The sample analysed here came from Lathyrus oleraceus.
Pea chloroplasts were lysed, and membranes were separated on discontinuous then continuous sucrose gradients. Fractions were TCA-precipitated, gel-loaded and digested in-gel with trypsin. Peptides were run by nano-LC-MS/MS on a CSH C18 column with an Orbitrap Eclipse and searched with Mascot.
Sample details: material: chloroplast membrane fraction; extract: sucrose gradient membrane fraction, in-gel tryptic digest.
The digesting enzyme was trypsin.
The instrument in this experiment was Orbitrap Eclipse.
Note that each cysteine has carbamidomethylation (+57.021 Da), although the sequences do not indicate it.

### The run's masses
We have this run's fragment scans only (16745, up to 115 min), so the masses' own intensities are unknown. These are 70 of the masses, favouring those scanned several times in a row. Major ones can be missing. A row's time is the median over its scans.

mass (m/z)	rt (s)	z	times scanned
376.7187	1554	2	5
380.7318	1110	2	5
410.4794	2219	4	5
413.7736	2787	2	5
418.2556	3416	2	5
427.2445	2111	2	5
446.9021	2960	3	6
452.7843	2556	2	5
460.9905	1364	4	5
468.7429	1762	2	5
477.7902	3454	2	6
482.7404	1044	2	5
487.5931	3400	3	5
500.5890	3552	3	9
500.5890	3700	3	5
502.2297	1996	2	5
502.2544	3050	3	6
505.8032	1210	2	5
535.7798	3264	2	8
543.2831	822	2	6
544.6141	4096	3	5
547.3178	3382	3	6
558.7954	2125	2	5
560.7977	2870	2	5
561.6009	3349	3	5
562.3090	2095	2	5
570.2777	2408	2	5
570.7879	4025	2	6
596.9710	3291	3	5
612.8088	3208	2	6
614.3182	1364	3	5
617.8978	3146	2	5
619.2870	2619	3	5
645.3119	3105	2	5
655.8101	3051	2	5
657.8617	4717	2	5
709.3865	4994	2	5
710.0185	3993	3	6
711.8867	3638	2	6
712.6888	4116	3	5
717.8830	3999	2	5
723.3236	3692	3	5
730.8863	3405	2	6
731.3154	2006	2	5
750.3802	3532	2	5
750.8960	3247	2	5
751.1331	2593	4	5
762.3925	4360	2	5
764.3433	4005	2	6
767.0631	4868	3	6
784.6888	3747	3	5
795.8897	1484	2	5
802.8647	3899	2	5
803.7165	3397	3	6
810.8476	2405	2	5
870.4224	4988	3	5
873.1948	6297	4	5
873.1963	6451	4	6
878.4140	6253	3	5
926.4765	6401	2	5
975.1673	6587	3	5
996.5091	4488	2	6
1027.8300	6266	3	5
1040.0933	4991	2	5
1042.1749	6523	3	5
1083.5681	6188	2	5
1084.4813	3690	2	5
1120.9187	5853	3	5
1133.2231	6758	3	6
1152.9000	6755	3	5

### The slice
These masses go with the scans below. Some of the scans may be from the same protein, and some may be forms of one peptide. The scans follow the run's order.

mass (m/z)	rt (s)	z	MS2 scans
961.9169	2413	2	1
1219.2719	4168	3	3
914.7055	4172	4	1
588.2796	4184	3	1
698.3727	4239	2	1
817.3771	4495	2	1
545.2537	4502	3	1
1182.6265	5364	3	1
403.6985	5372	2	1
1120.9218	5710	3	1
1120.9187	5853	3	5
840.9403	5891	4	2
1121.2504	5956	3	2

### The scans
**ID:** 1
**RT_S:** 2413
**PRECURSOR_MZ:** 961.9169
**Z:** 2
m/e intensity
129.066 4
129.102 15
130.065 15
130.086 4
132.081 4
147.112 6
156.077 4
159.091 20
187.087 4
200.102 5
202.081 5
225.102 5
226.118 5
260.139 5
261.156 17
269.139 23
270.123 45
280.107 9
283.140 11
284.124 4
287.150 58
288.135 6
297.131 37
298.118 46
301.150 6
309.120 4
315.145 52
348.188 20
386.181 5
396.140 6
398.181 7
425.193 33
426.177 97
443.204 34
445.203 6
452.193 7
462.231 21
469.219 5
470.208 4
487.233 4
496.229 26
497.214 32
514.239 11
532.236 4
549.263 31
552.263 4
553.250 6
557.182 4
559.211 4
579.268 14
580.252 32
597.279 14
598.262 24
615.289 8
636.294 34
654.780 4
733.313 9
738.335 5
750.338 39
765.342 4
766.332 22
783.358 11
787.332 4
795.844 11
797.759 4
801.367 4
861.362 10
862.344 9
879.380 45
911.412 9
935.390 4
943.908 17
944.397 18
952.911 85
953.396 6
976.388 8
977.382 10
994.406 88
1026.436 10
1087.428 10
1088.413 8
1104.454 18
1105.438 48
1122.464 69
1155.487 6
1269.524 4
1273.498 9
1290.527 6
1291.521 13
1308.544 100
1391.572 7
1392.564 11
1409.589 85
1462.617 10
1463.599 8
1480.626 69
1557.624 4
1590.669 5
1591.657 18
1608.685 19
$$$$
Peak assignments:
y1 +K: 147.112
y2 +N: 261.156
y3 +S: 348.188
y4 +N: 462.231
y5 +S: 549.263
y6 +S: 636.294
y7 +N: 750.338
y8 +E: 879.380
y9 +D: 994.406
y10 +Q: 1122.464
y11 +W: 1308.544
y11^2: 654.780
y12 +T: 1409.589
y13 +A: 1480.626
y14 +Q: 1608.685
b2 +QW: 315.145
b3 +Q: 443.204
b4 +A: 514.239
b5 +T: 615.289
b6 +W: 801.367
y1-18: 129.102
y1-17: 130.086
y4-17: 445.203
y5-17: 532.236
y7-17: 733.313
y8-18: 861.362
y9-18: 976.388
y9-17: 977.382
y10-18: 1104.454
y10-17: 1105.438
y11-18: 1290.527
y11-17: 1291.521
y12-18: 1391.572
y12-17: 1392.564
y13-18: 1462.617
y13-17: 1463.599
y14-18: 1590.669
y14-17: 1591.657
y14-18^2: 795.844
b2-18: 297.131
b2-17: 298.118
b3-18: 425.193
b3-17: 426.177
b4-18: 496.229
b4-17: 497.214
b5-18: 597.279
b5-17: 598.262
b6-18: 783.358
b7-18: 911.412
b8-18: 1026.436
b9-18: 1155.487
b10-18: 1269.524
b13-18: 1557.624
a2: 287.150
parent-18^2: 952.911
parent-17^2: 953.396
internal QA: 200.102
internal NS: 202.081
internal TW-28: 260.139
internal TW-18: 270.123
internal QAT-18: 283.140
internal TW: 288.135
internal QAT: 301.150
internal WQA: 386.181
internal WQAT: 487.233
internal WQDE: 559.211
Imm-W: 159.091
Interpretation: QWQATWQDENSSNSNK
Estimated confidence: 99%

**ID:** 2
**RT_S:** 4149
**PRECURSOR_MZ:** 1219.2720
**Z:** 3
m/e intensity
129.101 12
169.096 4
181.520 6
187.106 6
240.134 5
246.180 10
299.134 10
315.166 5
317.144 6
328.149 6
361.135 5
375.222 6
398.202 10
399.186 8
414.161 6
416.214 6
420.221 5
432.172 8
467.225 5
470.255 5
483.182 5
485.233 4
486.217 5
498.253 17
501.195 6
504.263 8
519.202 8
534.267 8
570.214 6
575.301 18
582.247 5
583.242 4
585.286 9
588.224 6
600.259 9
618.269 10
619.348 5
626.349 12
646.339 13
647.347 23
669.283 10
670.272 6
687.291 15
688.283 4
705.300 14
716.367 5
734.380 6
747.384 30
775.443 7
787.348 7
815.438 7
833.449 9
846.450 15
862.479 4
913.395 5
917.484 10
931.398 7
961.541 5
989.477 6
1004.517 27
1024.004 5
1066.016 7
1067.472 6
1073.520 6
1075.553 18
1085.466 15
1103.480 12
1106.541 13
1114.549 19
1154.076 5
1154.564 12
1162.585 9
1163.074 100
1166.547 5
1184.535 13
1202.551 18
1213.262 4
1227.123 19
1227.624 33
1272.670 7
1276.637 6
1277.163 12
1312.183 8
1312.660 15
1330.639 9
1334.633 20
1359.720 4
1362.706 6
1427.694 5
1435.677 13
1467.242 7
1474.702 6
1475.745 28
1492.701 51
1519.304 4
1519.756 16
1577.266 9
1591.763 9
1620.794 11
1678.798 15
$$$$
Peak assignments:
y2 +VK: 246.180
y3 +E: 375.222
y4 +E: 504.263
y5 +A: 575.301
y6 +A: 646.339
y7 +T: 747.384
y8 +V: 846.450
y9 +A: 917.484
y10 +S: 1004.517
y11 +A: 1075.553
y12 +S: 1162.585
y14 +N[Deamidated]G: 1334.633
y15 +T: 1435.677
y16 +G: 1492.701
y17 +V: 1591.763
y18 +S: 1678.798
y22^2: 1066.016
y23^2 +P: 1114.549
y24^2 +P: 1163.074
y27^2 +AVE: 1312.660
y29^2 +ET: 1427.694
y31^2 +SP: 1519.756
y32^2 +D: 1577.266
b2 +VS: 187.106
b4 +AG: 315.166
b5 +T: 416.214
b7 +SD: 618.269
b8 +S: 705.300
b10 +PE: 931.398
b12 +TA: 1103.480
b13 +V: 1202.551
y1-18: 129.101
y16-18: 1474.702
y24-18^2: 1154.076
y24-17^2: 1154.564
b2-18: 169.096
b3-18: 240.134
b5-18: 398.202
b6-18: 485.233
b7-18: 600.259
b8-18: 687.291
b10-18: 913.395
b12-18: 1085.466
b13-18: 1184.535
parent-18^3: 1213.262
internal SAGT: 317.144
internal PET: 328.149
internal GTSD: 361.135
internal PETA: 399.186
internal PPPQ: 420.221
internal PETAV: 498.253
internal PPPQN: 534.267
internal PPPQNI: 647.347
Interpretation: VSAGTSDSPETAVEPPPQNISVGTN[Deamidated]GSASAVTAAEEVK
Estimated confidence: 90%

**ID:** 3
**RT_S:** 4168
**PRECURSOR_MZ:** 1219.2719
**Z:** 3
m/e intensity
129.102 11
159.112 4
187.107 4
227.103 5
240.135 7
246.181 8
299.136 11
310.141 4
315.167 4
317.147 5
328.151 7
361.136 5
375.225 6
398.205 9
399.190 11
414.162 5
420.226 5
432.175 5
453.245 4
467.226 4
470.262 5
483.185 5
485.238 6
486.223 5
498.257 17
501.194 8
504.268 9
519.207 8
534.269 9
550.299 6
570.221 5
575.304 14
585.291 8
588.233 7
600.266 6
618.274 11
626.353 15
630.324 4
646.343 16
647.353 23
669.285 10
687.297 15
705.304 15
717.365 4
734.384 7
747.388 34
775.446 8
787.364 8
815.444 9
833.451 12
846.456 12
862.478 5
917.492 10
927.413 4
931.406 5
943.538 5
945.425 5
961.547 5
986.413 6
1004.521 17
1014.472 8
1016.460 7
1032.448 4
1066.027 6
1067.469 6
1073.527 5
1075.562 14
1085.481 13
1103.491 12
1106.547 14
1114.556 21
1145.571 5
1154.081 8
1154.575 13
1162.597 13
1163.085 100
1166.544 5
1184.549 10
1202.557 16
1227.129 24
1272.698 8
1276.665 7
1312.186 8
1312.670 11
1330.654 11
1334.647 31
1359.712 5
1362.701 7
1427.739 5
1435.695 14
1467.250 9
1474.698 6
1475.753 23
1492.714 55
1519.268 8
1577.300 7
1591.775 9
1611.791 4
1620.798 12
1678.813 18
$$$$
The same precursor as scan 2 and at about the same time. The peaks in common include that scan's y15, y16, y17, y18, y22^2, y23^2, y24^2 and y27^2.
Peak assignments:
y2 +VK: 246.181
y3 +E: 375.225
y4 +E: 504.268
y5 +A: 575.304
y6 +A: 646.343
y7 +T: 747.388
y8 +V: 846.456
y9 +A: 917.492
y10 +S: 1004.521
y11 +A: 1075.562
y12 +S: 1162.597
y14 +N[Deamidated]G: 1334.647
y15 +T: 1435.695
y16 +G: 1492.714
y17 +V: 1591.775
y18 +S: 1678.813
y22^2: 1066.027
y23^2 +P: 1114.556
y24^2 +P: 1163.085
y27^2 +AVE: 1312.670
b2 +VS: 187.107
b4 +AG: 315.167
b7 +TSD: 618.274
b8 +S: 705.304
b10 +PE: 931.406
b11 +T: 1032.448
b12 +A: 1103.491
b13 +V: 1202.557
y1-18: 129.102
y12-17: 1145.571
y16-18: 1474.698
y24-18^2: 1154.081
y24-17^2: 1154.575
b3-18: 240.135
b5-18: 398.205
b6-18: 485.238
b7-18: 600.266
b8-18: 687.297
b12-18: 1085.481
b13-18: 1184.549
a2: 159.112
internal PE: 227.103
internal PET-18: 310.141
internal SAGT: 317.147
internal PET: 328.151
internal GTSD: 361.136
internal PETA: 399.190
internal PPPQ: 420.226
internal PQNI: 453.245
internal PETAV: 498.257
internal PPPQN: 534.269
internal PPQNI: 550.299
internal PPPQNI: 647.353
Interpretation: VSAGTSDSPETAVEPPPQNISVGTN[Deamidated]GSASAVTAAEEVK
Estimated confidence: 90%

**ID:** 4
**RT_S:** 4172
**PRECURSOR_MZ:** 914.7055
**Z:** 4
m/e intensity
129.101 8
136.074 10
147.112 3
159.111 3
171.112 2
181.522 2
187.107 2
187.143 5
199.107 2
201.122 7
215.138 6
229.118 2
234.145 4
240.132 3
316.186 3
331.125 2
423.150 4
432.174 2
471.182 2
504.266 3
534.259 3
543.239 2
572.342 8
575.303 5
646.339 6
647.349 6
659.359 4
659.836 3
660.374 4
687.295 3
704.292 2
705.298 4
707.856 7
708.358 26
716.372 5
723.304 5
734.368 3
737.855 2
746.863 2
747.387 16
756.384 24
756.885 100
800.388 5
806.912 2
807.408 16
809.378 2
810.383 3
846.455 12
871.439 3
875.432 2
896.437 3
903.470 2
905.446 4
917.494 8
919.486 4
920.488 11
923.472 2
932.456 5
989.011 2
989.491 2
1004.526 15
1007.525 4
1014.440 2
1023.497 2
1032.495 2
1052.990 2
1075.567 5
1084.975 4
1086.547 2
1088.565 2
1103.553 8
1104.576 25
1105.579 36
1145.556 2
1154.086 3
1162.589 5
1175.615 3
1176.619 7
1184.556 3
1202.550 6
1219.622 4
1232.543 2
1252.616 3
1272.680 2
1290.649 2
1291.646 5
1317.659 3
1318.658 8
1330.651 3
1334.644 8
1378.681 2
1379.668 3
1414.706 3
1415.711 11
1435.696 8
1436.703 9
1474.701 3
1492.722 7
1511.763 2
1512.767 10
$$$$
The same neutral mass as scan 3, in a different charge state and at about the same time. The peaks in common include that scan's y8, y9, y10, y11, y12, y14, y15 and y16.
Peak assignments:
y1 +K: 147.112
y4 +EEV: 504.266
y5 +A: 575.303
y6 +A: 646.339
y7 +T: 747.387
y8 +V: 846.455
y9 +A: 917.494
y10 +S: 1004.526
y11 +A: 1075.567
y12 +S: 1162.589
y13 +G: 1219.622
y14 +N[Deamidated]: 1334.644
y15 +T: 1435.696
y16 +G: 1492.722
y16^2: 746.863
y19^2 +ISV: 896.437
b2 +VS: 187.107
b8: 705.298
b13: 1202.550
y1-18: 129.101
y12-17: 1145.556
y16-18: 1474.701
y16-18^2: 737.855
y24-18^2: 1154.086
b3-18: 240.132
b8-18: 687.295
b11-18: 1014.440
b13-18: 1184.556
a2: 159.111
internal GTN[Deamidated]G: 331.125
internal PPPQNI: 647.349
y15 isotope: 1436.703
Interpretation: VSAGTSDSPETAVEPPPQNISVGTN[Deamidated]GSASAVTAAEEVK
Estimated confidence: 90%

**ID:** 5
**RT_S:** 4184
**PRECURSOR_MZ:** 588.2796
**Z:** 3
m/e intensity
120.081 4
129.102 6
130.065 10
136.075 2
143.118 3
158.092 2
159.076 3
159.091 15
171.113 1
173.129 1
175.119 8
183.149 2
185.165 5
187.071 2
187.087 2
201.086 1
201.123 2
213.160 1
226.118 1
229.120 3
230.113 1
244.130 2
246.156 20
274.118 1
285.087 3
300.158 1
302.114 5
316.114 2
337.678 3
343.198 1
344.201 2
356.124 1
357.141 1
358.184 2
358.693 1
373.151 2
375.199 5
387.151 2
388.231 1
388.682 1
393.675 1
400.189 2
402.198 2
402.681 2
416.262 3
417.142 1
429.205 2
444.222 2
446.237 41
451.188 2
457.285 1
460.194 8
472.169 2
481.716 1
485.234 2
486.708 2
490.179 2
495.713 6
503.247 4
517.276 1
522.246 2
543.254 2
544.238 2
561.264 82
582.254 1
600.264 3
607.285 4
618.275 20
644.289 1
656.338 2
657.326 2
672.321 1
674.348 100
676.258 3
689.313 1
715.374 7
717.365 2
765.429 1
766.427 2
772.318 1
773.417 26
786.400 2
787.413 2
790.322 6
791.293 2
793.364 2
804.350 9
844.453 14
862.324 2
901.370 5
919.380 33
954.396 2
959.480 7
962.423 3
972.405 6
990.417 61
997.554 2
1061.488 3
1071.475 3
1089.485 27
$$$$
Peak assignments:
y1 +R: 175.119
y2 +A: 246.156
y3 +E: 375.199
y4 +A: 446.237
y5 +D: 561.264
y6 +I: 674.348
y6^2: 337.678
y7 +V: 773.417
y8 +A: 844.453
y9 +D: 959.480
b2 +KN[Deamidated]: 244.130
b4 +GT: 402.198
b5 +T: 503.247
b6 +D: 618.275
b7 +W: 804.350
b7^2: 402.681
b8 +D: 919.380
b8^2: 460.194
b9 +A: 990.417
b9^2: 495.713
b10 +V: 1089.485
y1-17: 158.092
y4-17: 429.205
y5-18: 543.254
y5-17: 544.238
y6-18: 656.338
y6-17: 657.326
y12-18^2: 672.321
b2-18: 226.118
b5-18: 485.234
b6-18: 600.264
b7-18^2: 393.675
b8-18: 901.370
b8-18^2: 451.188
b9-18: 972.405
b9-18^2: 486.708
b10-18: 1071.475
a9: 962.423
a10: 1061.488
internal AV-28: 143.118
internal GT: 159.076
internal AV: 171.113
internal VI-28: 185.165
internal DA: 187.071
internal AE: 201.086
internal ID-28: 201.123
internal VI: 213.160
internal ID: 229.120
internal DW-28: 274.118
internal IDA: 300.158
internal DW: 302.114
internal DAE: 316.114
internal WDA: 373.151
internal DAEA: 387.151
internal DWD: 417.142
Imm-W: 159.091
Interpretation: KN[Deamidated]GTTDWDAVIDAEAR
Estimated confidence: 98%

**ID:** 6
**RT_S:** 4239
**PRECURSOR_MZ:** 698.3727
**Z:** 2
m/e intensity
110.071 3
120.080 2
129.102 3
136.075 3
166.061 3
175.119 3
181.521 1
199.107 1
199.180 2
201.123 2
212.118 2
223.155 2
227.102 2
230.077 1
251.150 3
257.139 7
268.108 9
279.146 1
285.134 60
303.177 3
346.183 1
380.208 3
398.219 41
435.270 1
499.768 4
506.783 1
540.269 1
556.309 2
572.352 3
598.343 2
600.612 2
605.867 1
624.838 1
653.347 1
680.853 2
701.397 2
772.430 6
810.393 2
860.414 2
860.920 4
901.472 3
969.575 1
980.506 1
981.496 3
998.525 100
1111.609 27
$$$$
Peak assignments:
y1 +R: 175.119
y3 +NG: 346.183
y5 +LL: 572.352
y6 +E: 701.397
y7 +A: 772.430
y8 +E: 901.472
y9 +P: 998.525
y9^2: 499.768
y10 +L: 1111.609
y10^2: 556.309
y11^2 +H: 624.838
b2 +FH: 285.134
b3 +L: 398.219
y9-18: 980.506
y9-17: 981.496
b3-18: 380.208
a2: 257.139
internal PE-28: 199.107
internal HL-28: 223.155
internal PE: 227.102
internal HL: 251.150
internal PEAEL: 540.269
internal PEAELL: 653.347
Imm-H: 110.071
Imm-F: 120.080
Interpretation: FHLPEAELLNGR
Estimated confidence: 99%

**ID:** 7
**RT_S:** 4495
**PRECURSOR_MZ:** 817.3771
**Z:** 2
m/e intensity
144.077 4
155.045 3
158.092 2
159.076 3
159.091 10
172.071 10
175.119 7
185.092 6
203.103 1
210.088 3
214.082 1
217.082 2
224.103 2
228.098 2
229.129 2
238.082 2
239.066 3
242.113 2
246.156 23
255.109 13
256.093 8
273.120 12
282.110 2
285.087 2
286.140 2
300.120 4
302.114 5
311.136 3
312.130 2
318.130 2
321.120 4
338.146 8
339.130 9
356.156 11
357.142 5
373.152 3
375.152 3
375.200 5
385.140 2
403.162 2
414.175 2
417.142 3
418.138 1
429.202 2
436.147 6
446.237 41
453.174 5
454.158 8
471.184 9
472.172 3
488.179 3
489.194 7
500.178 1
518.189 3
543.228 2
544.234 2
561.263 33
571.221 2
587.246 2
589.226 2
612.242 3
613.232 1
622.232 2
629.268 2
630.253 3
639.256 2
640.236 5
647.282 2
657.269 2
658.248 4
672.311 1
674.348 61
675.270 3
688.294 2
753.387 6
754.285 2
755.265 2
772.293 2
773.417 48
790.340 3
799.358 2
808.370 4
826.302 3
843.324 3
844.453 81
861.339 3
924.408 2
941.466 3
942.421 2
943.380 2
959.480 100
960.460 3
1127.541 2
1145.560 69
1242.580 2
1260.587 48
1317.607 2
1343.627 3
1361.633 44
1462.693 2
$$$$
Compared with scan 5, the neutral mass is about 129.08 Da lighter. The peaks in common include that scan's y2, y3, y4, y5, y6, y7, y8 and y9. Shifted by that mass: scan 5's b4 to 273.120 (b3 here), b6 to 489.194 (b5 here), b7 to 675.270 (b6 here), b9 to 861.339 (b8 here).
Peak assignments:
y1 +R: 175.119
y2 +A: 246.156
y3 +E: 375.200
y4 +A: 446.237
y5 +D: 561.263
y6 +I: 674.348
y7 +V: 773.417
y8 +A: 844.453
y9 +D: 959.480
y10 +W: 1145.560
y11 +D: 1260.587
y12 +T: 1361.633
y13 +T: 1462.693
b2 +NG: 172.071
b3 +T: 273.120
b5 +TD: 489.194
b6 +W: 675.270
b8 +DA: 861.339
y1-17: 158.092
y2-17: 229.129
y5-17: 544.234
y9-18: 941.466
y10-18: 1127.541
y11-18: 1242.580
y12-18: 1343.627
y12-18^2: 672.311
b2-17: 155.045
b3-18: 255.109
b3-17: 256.093
b4-18: 356.156
b4-17: 357.142
b5-18: 471.184
b5-17: 472.172
b6-18: 657.269
b6-17: 658.248
b7-18: 772.293
b8-18: 843.324
b9-17: 943.380
a2: 144.077
a6: 647.282
parent-18^2: 808.370
internal GT: 159.076
internal TT-18: 185.092
internal TT: 203.103
internal TD: 217.082
internal DAV: 286.140
internal TTD-18: 300.120
internal DW: 302.114
internal TTD: 318.130
internal WDA: 373.152
internal GTTD: 375.152
internal TDW: 403.162
internal DWD: 417.142
internal DWDA: 488.179
internal TDWD: 518.189
Imm-W: 159.091
Interpretation: NGTTDWDAVIDAEAR
Estimated confidence: 99%

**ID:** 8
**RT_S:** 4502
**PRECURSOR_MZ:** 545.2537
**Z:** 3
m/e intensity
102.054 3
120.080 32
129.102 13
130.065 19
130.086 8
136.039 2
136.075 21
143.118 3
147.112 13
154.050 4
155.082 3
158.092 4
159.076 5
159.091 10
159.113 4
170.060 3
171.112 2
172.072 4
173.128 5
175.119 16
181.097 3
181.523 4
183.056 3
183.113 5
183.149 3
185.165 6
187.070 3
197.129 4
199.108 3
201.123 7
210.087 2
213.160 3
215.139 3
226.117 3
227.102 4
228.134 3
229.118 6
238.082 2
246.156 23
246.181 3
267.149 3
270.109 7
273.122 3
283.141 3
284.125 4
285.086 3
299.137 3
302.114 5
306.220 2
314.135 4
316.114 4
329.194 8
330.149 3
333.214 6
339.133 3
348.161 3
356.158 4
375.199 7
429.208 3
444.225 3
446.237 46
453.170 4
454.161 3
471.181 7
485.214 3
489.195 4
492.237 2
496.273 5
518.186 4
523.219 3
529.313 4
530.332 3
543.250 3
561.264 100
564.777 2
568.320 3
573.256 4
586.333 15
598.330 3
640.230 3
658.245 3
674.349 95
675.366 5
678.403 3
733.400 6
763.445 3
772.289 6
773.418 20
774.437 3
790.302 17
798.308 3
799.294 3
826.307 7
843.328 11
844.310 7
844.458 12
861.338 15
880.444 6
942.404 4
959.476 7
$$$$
Same neutral mass as scan 7, at another charge and at about the same time. The peaks in common include that scan's y2, y3, y4, y5, y6, y7, y8 and y9.
Peak assignments:
y1 +R: 175.119
y2 +A: 246.156
y3 +E: 375.199
y4 +A: 446.237
y5 +D: 561.264
y6 +I: 674.349
y7 +V: 773.418
y8 +A: 844.458
y9 +D: 959.476
b2 +NG: 172.072
b3 +T: 273.122
b5 +TD: 489.195
b7 +WD: 790.302
b8 +A: 861.338
y1-17: 158.092
y4-17: 429.208
y5-18: 543.250
b4-18: 356.158
b5-18: 471.181
b6-17: 658.245
b7-18: 772.289
b8-18: 843.328
b8-17: 844.310
b9-18: 942.404
internal AV-28: 143.118
internal GT: 159.076
internal AV: 171.112
internal VI-28: 185.165
internal DA: 187.070
internal ID-28: 201.123
internal VI: 213.160
internal ID: 229.118
internal DW: 302.114
internal DAE: 316.114
internal TDWD: 518.186
Imm-E: 102.054
Imm-W: 159.091
Interpretation: NGTTDWDAVIDAEAR
Estimated confidence: 99%

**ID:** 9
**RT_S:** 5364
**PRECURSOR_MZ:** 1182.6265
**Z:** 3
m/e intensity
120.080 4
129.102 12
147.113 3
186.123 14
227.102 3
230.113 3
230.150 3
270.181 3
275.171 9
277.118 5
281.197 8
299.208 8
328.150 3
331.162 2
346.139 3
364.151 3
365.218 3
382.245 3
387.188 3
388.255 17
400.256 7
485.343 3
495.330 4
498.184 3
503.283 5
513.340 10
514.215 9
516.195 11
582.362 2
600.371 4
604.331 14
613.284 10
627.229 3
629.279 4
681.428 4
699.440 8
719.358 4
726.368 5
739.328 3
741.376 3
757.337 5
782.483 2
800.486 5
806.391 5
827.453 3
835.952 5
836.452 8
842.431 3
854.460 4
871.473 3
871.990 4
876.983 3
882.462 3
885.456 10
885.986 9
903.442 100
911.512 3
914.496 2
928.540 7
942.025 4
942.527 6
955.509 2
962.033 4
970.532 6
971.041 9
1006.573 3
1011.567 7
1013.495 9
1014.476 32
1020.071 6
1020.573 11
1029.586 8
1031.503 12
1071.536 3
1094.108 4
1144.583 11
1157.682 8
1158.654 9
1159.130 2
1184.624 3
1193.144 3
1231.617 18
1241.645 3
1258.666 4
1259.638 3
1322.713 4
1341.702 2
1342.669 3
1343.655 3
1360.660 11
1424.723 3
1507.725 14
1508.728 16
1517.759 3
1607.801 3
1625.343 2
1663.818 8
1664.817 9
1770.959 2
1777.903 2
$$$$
Peak assignments:
y1 +K: 147.113
y3 +GA: 275.171
y4 +L: 388.255
y5 +D: 503.283
y6 +T: 604.331
y7 +D: 719.358
y8 +S: 806.391
y9 +P: 903.442
y10 +Q: 1031.503
y11 +I: 1144.583
y12 +S: 1231.617
y13 +E: 1360.660
y14 +F: 1507.725
y16 +GV: 1663.818
b2 +GK: 186.123
b3 +I: 299.208
b4 +T: 400.256
b5 +L: 513.340
b6 +S: 600.371
b7 +V: 699.440
b8 +T: 800.486
b9 +Q: 928.540
b10 +T: 1029.586
b11 +K: 1157.682
b16^2: 835.952
b18^2 +VI: 942.025
b19^2 +G: 970.532
b20^2 +V: 1020.071
y1-18: 129.102
y10-18: 1013.495
y10-17: 1014.476
b3-18: 281.197
b4-18: 382.245
b5-18: 495.330
b6-18: 582.362
b7-18: 681.428
b8-18: 782.483
b9-17: 911.512
b19-17^2: 962.033
a5: 485.343
internal PE: 227.102
internal TQ: 230.113
internal TK: 230.150
internal VIG: 270.181
internal FE: 277.118
internal PET: 328.150
internal TQT: 331.162
internal FES-18: 346.139
internal FES: 364.151
internal TGEV: 387.188
internal PETGE: 514.215
internal PSDTD: 516.195
internal PETGEV: 613.284
internal PSDTDL: 629.279
Imm-F: 120.080
b16^2 isotope: 836.452
b18^2 isotope: 942.527
b19^2 isotope: 971.041
b20^2 isotope: 1020.573
y14 isotope: 1508.728
y16 isotope: 1664.817
Interpretation: GKITLSVTQTKPETGEVIGVFESIQPSDTDLGAK
Estimated confidence: 99%

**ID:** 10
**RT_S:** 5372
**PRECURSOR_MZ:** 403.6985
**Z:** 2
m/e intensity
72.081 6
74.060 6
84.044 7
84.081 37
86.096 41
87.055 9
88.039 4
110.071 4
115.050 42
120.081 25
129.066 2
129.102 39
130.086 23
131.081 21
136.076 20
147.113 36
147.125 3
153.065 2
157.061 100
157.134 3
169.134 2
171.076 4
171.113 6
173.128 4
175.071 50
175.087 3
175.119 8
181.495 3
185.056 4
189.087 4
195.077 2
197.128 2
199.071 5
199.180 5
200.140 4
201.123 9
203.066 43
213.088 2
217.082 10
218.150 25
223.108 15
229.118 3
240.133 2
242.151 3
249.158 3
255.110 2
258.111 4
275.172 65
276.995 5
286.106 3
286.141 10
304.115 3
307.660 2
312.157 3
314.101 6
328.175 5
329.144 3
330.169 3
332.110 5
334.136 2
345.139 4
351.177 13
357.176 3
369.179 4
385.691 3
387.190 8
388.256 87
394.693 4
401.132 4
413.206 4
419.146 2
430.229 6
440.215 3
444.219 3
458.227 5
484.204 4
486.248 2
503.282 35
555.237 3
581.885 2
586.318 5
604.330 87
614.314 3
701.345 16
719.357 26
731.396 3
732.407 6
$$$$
Against scan 9, the neutral mass is about 2739.48 Da lighter. Shared peaks include scan 9's y1, y3, y4, y5, y6 and y7.
Peak assignments:
y1 +K: 147.113
y2 +A: 218.150
y3 +G: 275.172
y4 +L: 388.256
y5 +D: 503.282
y6 +T: 604.330
y7 +D: 719.357
b2 +SD: 203.066
b3 +T: 304.115
y1-18: 129.102
y1-17: 130.086
y2-18: 200.140
y2-17: 201.123
y6-18: 586.318
y7-18: 701.345
y7-18^2: 351.177
b2-18: 185.056
b3-18: 286.106
b4-18: 401.132
a2: 175.071
parent-18^2: 394.693
internal GA: 129.066
internal LG: 171.113
internal DT-28: 189.087
internal DT-18: 199.071
internal DT: 217.082
internal DL: 229.118
internal LGA: 242.151
internal DLG: 286.141
internal TDL-18: 312.157
internal DTD-18: 314.101
internal TDL: 330.169
internal DTD: 332.110
internal DLGA: 357.176
internal TDLG: 387.190
Imm-T: 74.060
Imm-K-17: 84.081
Imm-L/I: 86.096
Imm-D: 88.039
Interpretation: SDTDLGAK
Estimated confidence: 99%

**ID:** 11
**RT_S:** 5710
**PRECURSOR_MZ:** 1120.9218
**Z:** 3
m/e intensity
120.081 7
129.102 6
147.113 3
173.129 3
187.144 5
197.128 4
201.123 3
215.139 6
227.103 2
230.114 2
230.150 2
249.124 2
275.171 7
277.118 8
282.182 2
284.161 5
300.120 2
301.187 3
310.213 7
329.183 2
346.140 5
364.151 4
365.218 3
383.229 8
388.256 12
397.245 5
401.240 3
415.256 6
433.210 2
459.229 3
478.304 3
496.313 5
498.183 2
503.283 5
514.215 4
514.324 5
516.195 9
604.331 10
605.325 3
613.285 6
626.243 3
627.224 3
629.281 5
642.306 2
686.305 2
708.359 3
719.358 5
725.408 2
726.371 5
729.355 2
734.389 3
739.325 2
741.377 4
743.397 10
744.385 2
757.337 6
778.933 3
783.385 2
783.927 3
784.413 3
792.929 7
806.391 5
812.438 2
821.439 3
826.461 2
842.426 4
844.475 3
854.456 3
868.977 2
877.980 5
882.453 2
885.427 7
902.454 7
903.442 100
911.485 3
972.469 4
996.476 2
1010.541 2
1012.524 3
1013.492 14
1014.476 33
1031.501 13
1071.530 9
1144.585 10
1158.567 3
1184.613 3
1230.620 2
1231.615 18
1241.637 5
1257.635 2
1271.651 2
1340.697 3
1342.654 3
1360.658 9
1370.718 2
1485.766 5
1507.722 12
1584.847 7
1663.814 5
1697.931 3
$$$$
Against scan 9, the neutral mass is about 185.11 Da lighter. Recurring here: scan 9's y8, y9, y10, y11, y12, y13, y14 and y16. Shifted by that mass, divided by the ion's charge: that scan's b4 to 215.139 (b2 here), b6 to 415.256 (b4 here), b7 to 514.324 (b5 here), b10 to 844.475 (b8 here), b16^2 to 743.397 (b14^2 here).
Peak assignments:
y1 +K: 147.113
y3 +GA: 275.171
y4 +L: 388.256
y5 +D: 503.283
y6 +T: 604.331
y7 +D: 719.358
y8 +S: 806.391
y9 +P: 903.442
y10 +Q: 1031.501
y11 +I: 1144.585
y12 +S: 1231.615
y13 +E: 1360.658
y14 +F: 1507.722
y16 +GV: 1663.814
b2 +IT: 215.139
b4 +LS: 415.256
b5 +V: 514.324
b8 +TQT: 844.475
b14^2: 743.397
b15 +V: 1584.847
b15^2: 792.929
b16 +I: 1697.931
b17^2 +G: 877.980
y1-18: 129.102
y2-17: 201.123
y9-18: 885.427
y10-18: 1013.492
y10-17: 1014.476
y13-18: 1342.654
b2-18: 197.128
b3-18: 310.213
b4-18: 397.245
b5-18: 496.313
b8-18: 826.461
b14-18^2: 734.389
b15-18^2: 783.927
b15-17^2: 784.413
b17-18^2: 868.977
a2: 187.144
internal PE: 227.103
internal TQ: 230.114
internal TK: 230.150
internal FE-28: 249.124
internal FE: 277.118
internal PSD: 300.120
internal VTQ: 329.183
internal FES-18: 346.140
internal FES: 364.151
internal TLSV: 401.240
internal GVFE: 433.210
internal PETGE: 514.215
internal PSDTD: 516.195
internal PETGEV: 613.285
internal PSDTDL: 629.281
Imm-F: 120.081
Interpretation: ITLSVTQTKPETGEVIGVFESIQPSDTDLGAK
Estimated confidence: 99%

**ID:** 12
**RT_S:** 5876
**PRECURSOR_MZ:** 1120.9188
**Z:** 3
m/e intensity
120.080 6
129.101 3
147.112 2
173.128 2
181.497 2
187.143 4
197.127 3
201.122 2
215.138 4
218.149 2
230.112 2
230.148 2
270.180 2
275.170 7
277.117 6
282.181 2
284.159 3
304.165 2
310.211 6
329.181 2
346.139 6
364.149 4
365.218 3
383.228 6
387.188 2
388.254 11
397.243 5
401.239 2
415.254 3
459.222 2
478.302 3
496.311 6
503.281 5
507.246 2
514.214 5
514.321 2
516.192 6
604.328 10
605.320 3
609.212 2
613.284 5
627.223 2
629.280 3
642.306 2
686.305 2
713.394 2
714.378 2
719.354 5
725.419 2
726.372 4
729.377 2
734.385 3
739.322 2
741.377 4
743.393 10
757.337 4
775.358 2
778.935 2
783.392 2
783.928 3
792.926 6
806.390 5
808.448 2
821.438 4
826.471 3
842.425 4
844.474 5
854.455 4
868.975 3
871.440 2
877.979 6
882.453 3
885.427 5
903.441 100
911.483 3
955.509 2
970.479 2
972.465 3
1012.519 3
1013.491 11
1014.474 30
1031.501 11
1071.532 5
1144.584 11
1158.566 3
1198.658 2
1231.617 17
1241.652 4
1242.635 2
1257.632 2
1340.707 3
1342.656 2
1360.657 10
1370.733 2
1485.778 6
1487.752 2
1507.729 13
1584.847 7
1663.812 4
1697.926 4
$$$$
Same precursor as scan 11, but 3 min later. The peaks in common include scan 11's y8, y9, y10, y11, y12, y13, y14 and y16.
Peak assignments:
y1 +K: 147.112
y2 +A: 218.149
y3 +G: 275.170
y4 +L: 388.254
y5 +D: 503.281
y6 +T: 604.328
y7 +D: 719.354
y8 +S: 806.390
y9 +P: 903.441
y10 +Q: 1031.501
y11 +I: 1144.584
y12 +S: 1231.617
y13 +E: 1360.657
y14 +F: 1507.729
y16 +GV: 1663.812
b2 +IT: 215.138
b4 +LS: 415.254
b5 +V: 514.321
b8 +TQT: 844.474
b11 +KPE: 1198.658
b14 +TGE: 1485.778
b14^2: 743.393
b15 +V: 1584.847
b15^2: 792.926
b16 +I: 1697.926
b17^2 +G: 877.979
y1-18: 129.101
y2-17: 201.122
y9-18: 885.427
y10-18: 1013.491
y10-17: 1014.474
y10-18^2: 507.246
y13-18: 1342.656
b2-18: 197.127
b3-18: 310.211
b4-18: 397.243
b5-18: 496.311
b7-18: 725.419
b8-18: 826.471
b14-18^2: 734.385
b15-18^2: 783.928
b17-18^2: 868.975
a2: 187.143
internal TQ: 230.112
internal TK: 230.148
internal VIG: 270.180
internal FE: 277.117
internal GVF: 304.165
internal VTQ: 329.181
internal FES-18: 346.139
internal FES: 364.149
internal TGEV: 387.188
internal TLSV: 401.239
internal PETGE: 514.214
internal PSDTD: 516.192
internal PETGEV: 613.284
internal PSDTDL: 629.280
Imm-F: 120.080
Interpretation: ITLSVTQTKPETGEVIGVFESIQPSDTDLGAK
Estimated confidence: 99%

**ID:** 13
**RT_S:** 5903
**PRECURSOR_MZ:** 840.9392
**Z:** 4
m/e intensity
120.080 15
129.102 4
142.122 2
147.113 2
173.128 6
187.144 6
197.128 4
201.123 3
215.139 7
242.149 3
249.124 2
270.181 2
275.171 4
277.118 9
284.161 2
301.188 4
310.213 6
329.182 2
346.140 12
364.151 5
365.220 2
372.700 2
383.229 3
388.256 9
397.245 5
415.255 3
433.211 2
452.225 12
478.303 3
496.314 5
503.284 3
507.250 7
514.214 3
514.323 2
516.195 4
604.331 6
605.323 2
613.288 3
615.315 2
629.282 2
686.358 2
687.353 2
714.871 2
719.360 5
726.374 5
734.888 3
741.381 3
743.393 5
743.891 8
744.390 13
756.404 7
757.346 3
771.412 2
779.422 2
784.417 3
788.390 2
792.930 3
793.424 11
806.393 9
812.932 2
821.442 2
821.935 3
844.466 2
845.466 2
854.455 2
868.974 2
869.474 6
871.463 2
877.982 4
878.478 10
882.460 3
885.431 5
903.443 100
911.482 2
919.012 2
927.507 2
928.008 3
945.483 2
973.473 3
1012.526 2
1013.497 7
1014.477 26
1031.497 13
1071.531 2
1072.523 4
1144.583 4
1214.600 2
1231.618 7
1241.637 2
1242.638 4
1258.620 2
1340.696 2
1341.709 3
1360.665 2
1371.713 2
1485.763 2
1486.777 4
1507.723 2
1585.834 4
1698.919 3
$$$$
Same neutral mass as scan 12, at another charge and at about the same time. The peaks in common include that scan's y7, y8, y9, y10, y11, y12, y13 and y14.
Peak assignments:
y1 +K: 147.113
y3 +GA: 275.171
y4 +L: 388.256
y5 +D: 503.284
y6 +T: 604.331
y7 +D: 719.360
y8 +S: 806.393
y9 +P: 903.443
y9^2: 452.225
y10 +Q: 1031.497
y11 +I: 1144.583
y12 +S: 1231.618
y13 +E: 1360.665
y14 +F: 1507.723
b2 +IT: 215.139
b4 +LS: 415.255
b5 +V: 514.323
b8 +TQT: 844.466
b14: 1485.763
b14^2: 743.393
b15^2 +V: 792.930
b17^2 +IG: 877.982
b18^2 +V: 927.507
y1-18: 129.102
y2-17: 201.123
y8-18: 788.390
y9-18: 885.431
y10-18: 1013.497
y10-17: 1014.477
y10-18^2: 507.250
y12-17: 1214.600
b2-18: 197.128
b3-18: 310.213
b4-18: 397.245
b5-18: 496.314
b14-17^2: 734.888
b15-17^2: 784.417
b17-18^2: 868.974
b17-17^2: 869.474
b18-17^2: 919.012
a2: 187.144
internal IQ: 242.149
internal FE-28: 249.124
internal VIG: 270.181
internal FE: 277.118
internal VTQ: 329.182
internal FES-18: 346.140
internal FES: 364.151
internal GVFE: 433.211
internal PETGE: 514.214
internal PSDTD: 516.195
internal PSDTDL: 629.282
Imm-F: 120.080
b14^2 isotope: 743.891
b14^2 2nd isotope: 744.390
b8 isotope: 845.466
b18^2 isotope: 928.008
Interpretation: ITLSVTQTKPETGEVIGVFESIQPSDTDLGAK
Estimated confidence: 99%

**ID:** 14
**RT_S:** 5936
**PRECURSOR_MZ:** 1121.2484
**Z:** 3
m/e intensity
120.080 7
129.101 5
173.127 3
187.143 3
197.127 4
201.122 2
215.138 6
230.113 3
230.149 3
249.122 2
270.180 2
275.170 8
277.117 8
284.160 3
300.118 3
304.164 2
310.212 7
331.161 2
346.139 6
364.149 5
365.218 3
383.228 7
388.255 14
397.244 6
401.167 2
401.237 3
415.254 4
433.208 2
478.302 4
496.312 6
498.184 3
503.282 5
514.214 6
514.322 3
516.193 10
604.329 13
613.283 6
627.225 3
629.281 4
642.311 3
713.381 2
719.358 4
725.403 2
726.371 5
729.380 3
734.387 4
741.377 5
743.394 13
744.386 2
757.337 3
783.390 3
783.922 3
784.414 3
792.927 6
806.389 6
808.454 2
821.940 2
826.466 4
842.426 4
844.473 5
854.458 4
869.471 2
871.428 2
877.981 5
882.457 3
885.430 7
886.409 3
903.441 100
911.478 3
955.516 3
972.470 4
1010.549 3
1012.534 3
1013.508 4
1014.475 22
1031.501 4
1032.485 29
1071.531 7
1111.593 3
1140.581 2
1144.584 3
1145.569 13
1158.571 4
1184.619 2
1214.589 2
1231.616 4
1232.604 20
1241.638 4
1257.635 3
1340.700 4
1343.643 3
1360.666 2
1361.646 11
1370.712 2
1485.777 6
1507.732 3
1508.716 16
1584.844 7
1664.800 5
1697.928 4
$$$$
Against scan 11, this peptide measures about 0.98 Da heavier. The peaks in common include scan 11's b17^2, y3, y4, y5, y6, y7, y8 and y9. Moved by the same mass: that scan's y10 to 1032.485, y11 to 1145.569, y12 to 1232.604, y13 to 1361.646, y14 to 1508.716.
Peak assignments:
y3 +GAK: 275.170
y4 +L: 388.255
y5 +D: 503.282
y6 +T: 604.329
y7 +D: 719.358
y8 +S: 806.389
y9 +P: 903.441
y10 +Q[Deamidated]: 1032.485
y11 +I: 1145.569
y12 +S: 1232.604
y13 +E: 1361.646
y14 +F: 1508.716
y16 +GV: 1664.800
b2 +IT: 215.138
b4 +LS: 415.254
b5 +V: 514.322
b8 +TQT: 844.473
b14: 1485.777
b14^2: 743.394
b15 +V: 1584.844
b15^2: 792.927
b16 +I: 1697.928
b17^2 +G: 877.981
y1-18: 129.101
y2-17: 201.122
y9-18: 885.430
y9-17: 886.409
y10-18: 1014.475
y12-18: 1214.589
y13-18: 1343.643
b2-18: 197.127
b3-18: 310.212
b4-18: 397.244
b5-18: 496.312
b8-18: 826.466
b14-18^2: 734.387
b15-18^2: 783.922
b15-17^2: 784.414
b17-17^2: 869.471
a2: 187.143
internal TQ: 230.113
internal TK: 230.149
internal FE-28: 249.122
internal VIG: 270.180
internal FE: 277.117
internal PSD: 300.118
internal GVF: 304.164
internal TQT: 331.161
internal FES-18: 346.139
internal FES: 364.149
internal PSDT: 401.167
internal TLSV: 401.237
internal GVFE: 433.208
internal PETGE: 514.214
internal PSDTD: 516.193
internal PETGEV: 613.283
internal PSDTDL: 629.281
Imm-F: 120.080
Interpretation: ITLSVTQTKPETGEVIGVFESIQ[Deamidated]PSDTDLGAK
Estimated confidence: 95%

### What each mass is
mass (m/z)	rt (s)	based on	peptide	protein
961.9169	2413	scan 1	QWQATWQDENSSNSNK	Uncharacterized protein (A0A9D4XFB2)
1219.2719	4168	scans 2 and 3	VSAGTSDSPETAVEPPPQNISVGTN[Deamidated]GSASAVTAAEEVK	Uncharacterized protein (A0A9D4XFB2)
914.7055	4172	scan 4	VSAGTSDSPETAVEPPPQNISVGTN[Deamidated]GSASAVTAAEEVK	Uncharacterized protein (A0A9D4XFB2)
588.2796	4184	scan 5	KN[Deamidated]GTTDWDAVIDAEAR	Uncharacterized protein (A0A9D4XFB2)
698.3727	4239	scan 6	FHLPEAELLNGR	Uncharacterized protein (A0A9D4XFB2)
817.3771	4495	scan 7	NGTTDWDAVIDAEAR	Uncharacterized protein (A0A9D4XFB2)
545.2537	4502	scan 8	NGTTDWDAVIDAEAR	Uncharacterized protein (A0A9D4XFB2)
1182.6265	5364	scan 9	GKITLSVTQTKPETGEVIGVFESIQPSDTDLGAK	PSBO
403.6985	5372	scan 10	SDTDLGAK	PSBO
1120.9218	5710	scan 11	ITLSVTQTKPETGEVIGVFESIQPSDTDLGAK	PSBO
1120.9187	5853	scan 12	ITLSVTQTKPETGEVIGVFESIQPSDTDLGAK	PSBO
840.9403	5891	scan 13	ITLSVTQTKPETGEVIGVFESIQPSDTDLGAK	PSBO
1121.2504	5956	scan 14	ITLSVTQTKPETGEVIGVFESIQ[Deamidated]PSDTDLGAK	PSBO

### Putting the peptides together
- Scans 1, 2, 3, 4, 5, 6, 7 and 8: 5 peptides of Uncharacterized protein (KIW84_042323, A0A9D4XFB2). These scans cover residues 52-89, 111-126, 160-171 and 236-251 of its 251 residues.
- Scans 9, 10, 11, 12, 13 and 14: 3 peptides of Oxygen-evolving enhancer protein 1, chloroplastic (PSBO, P14226). These scans cover residues 279-312 of its 329 residues.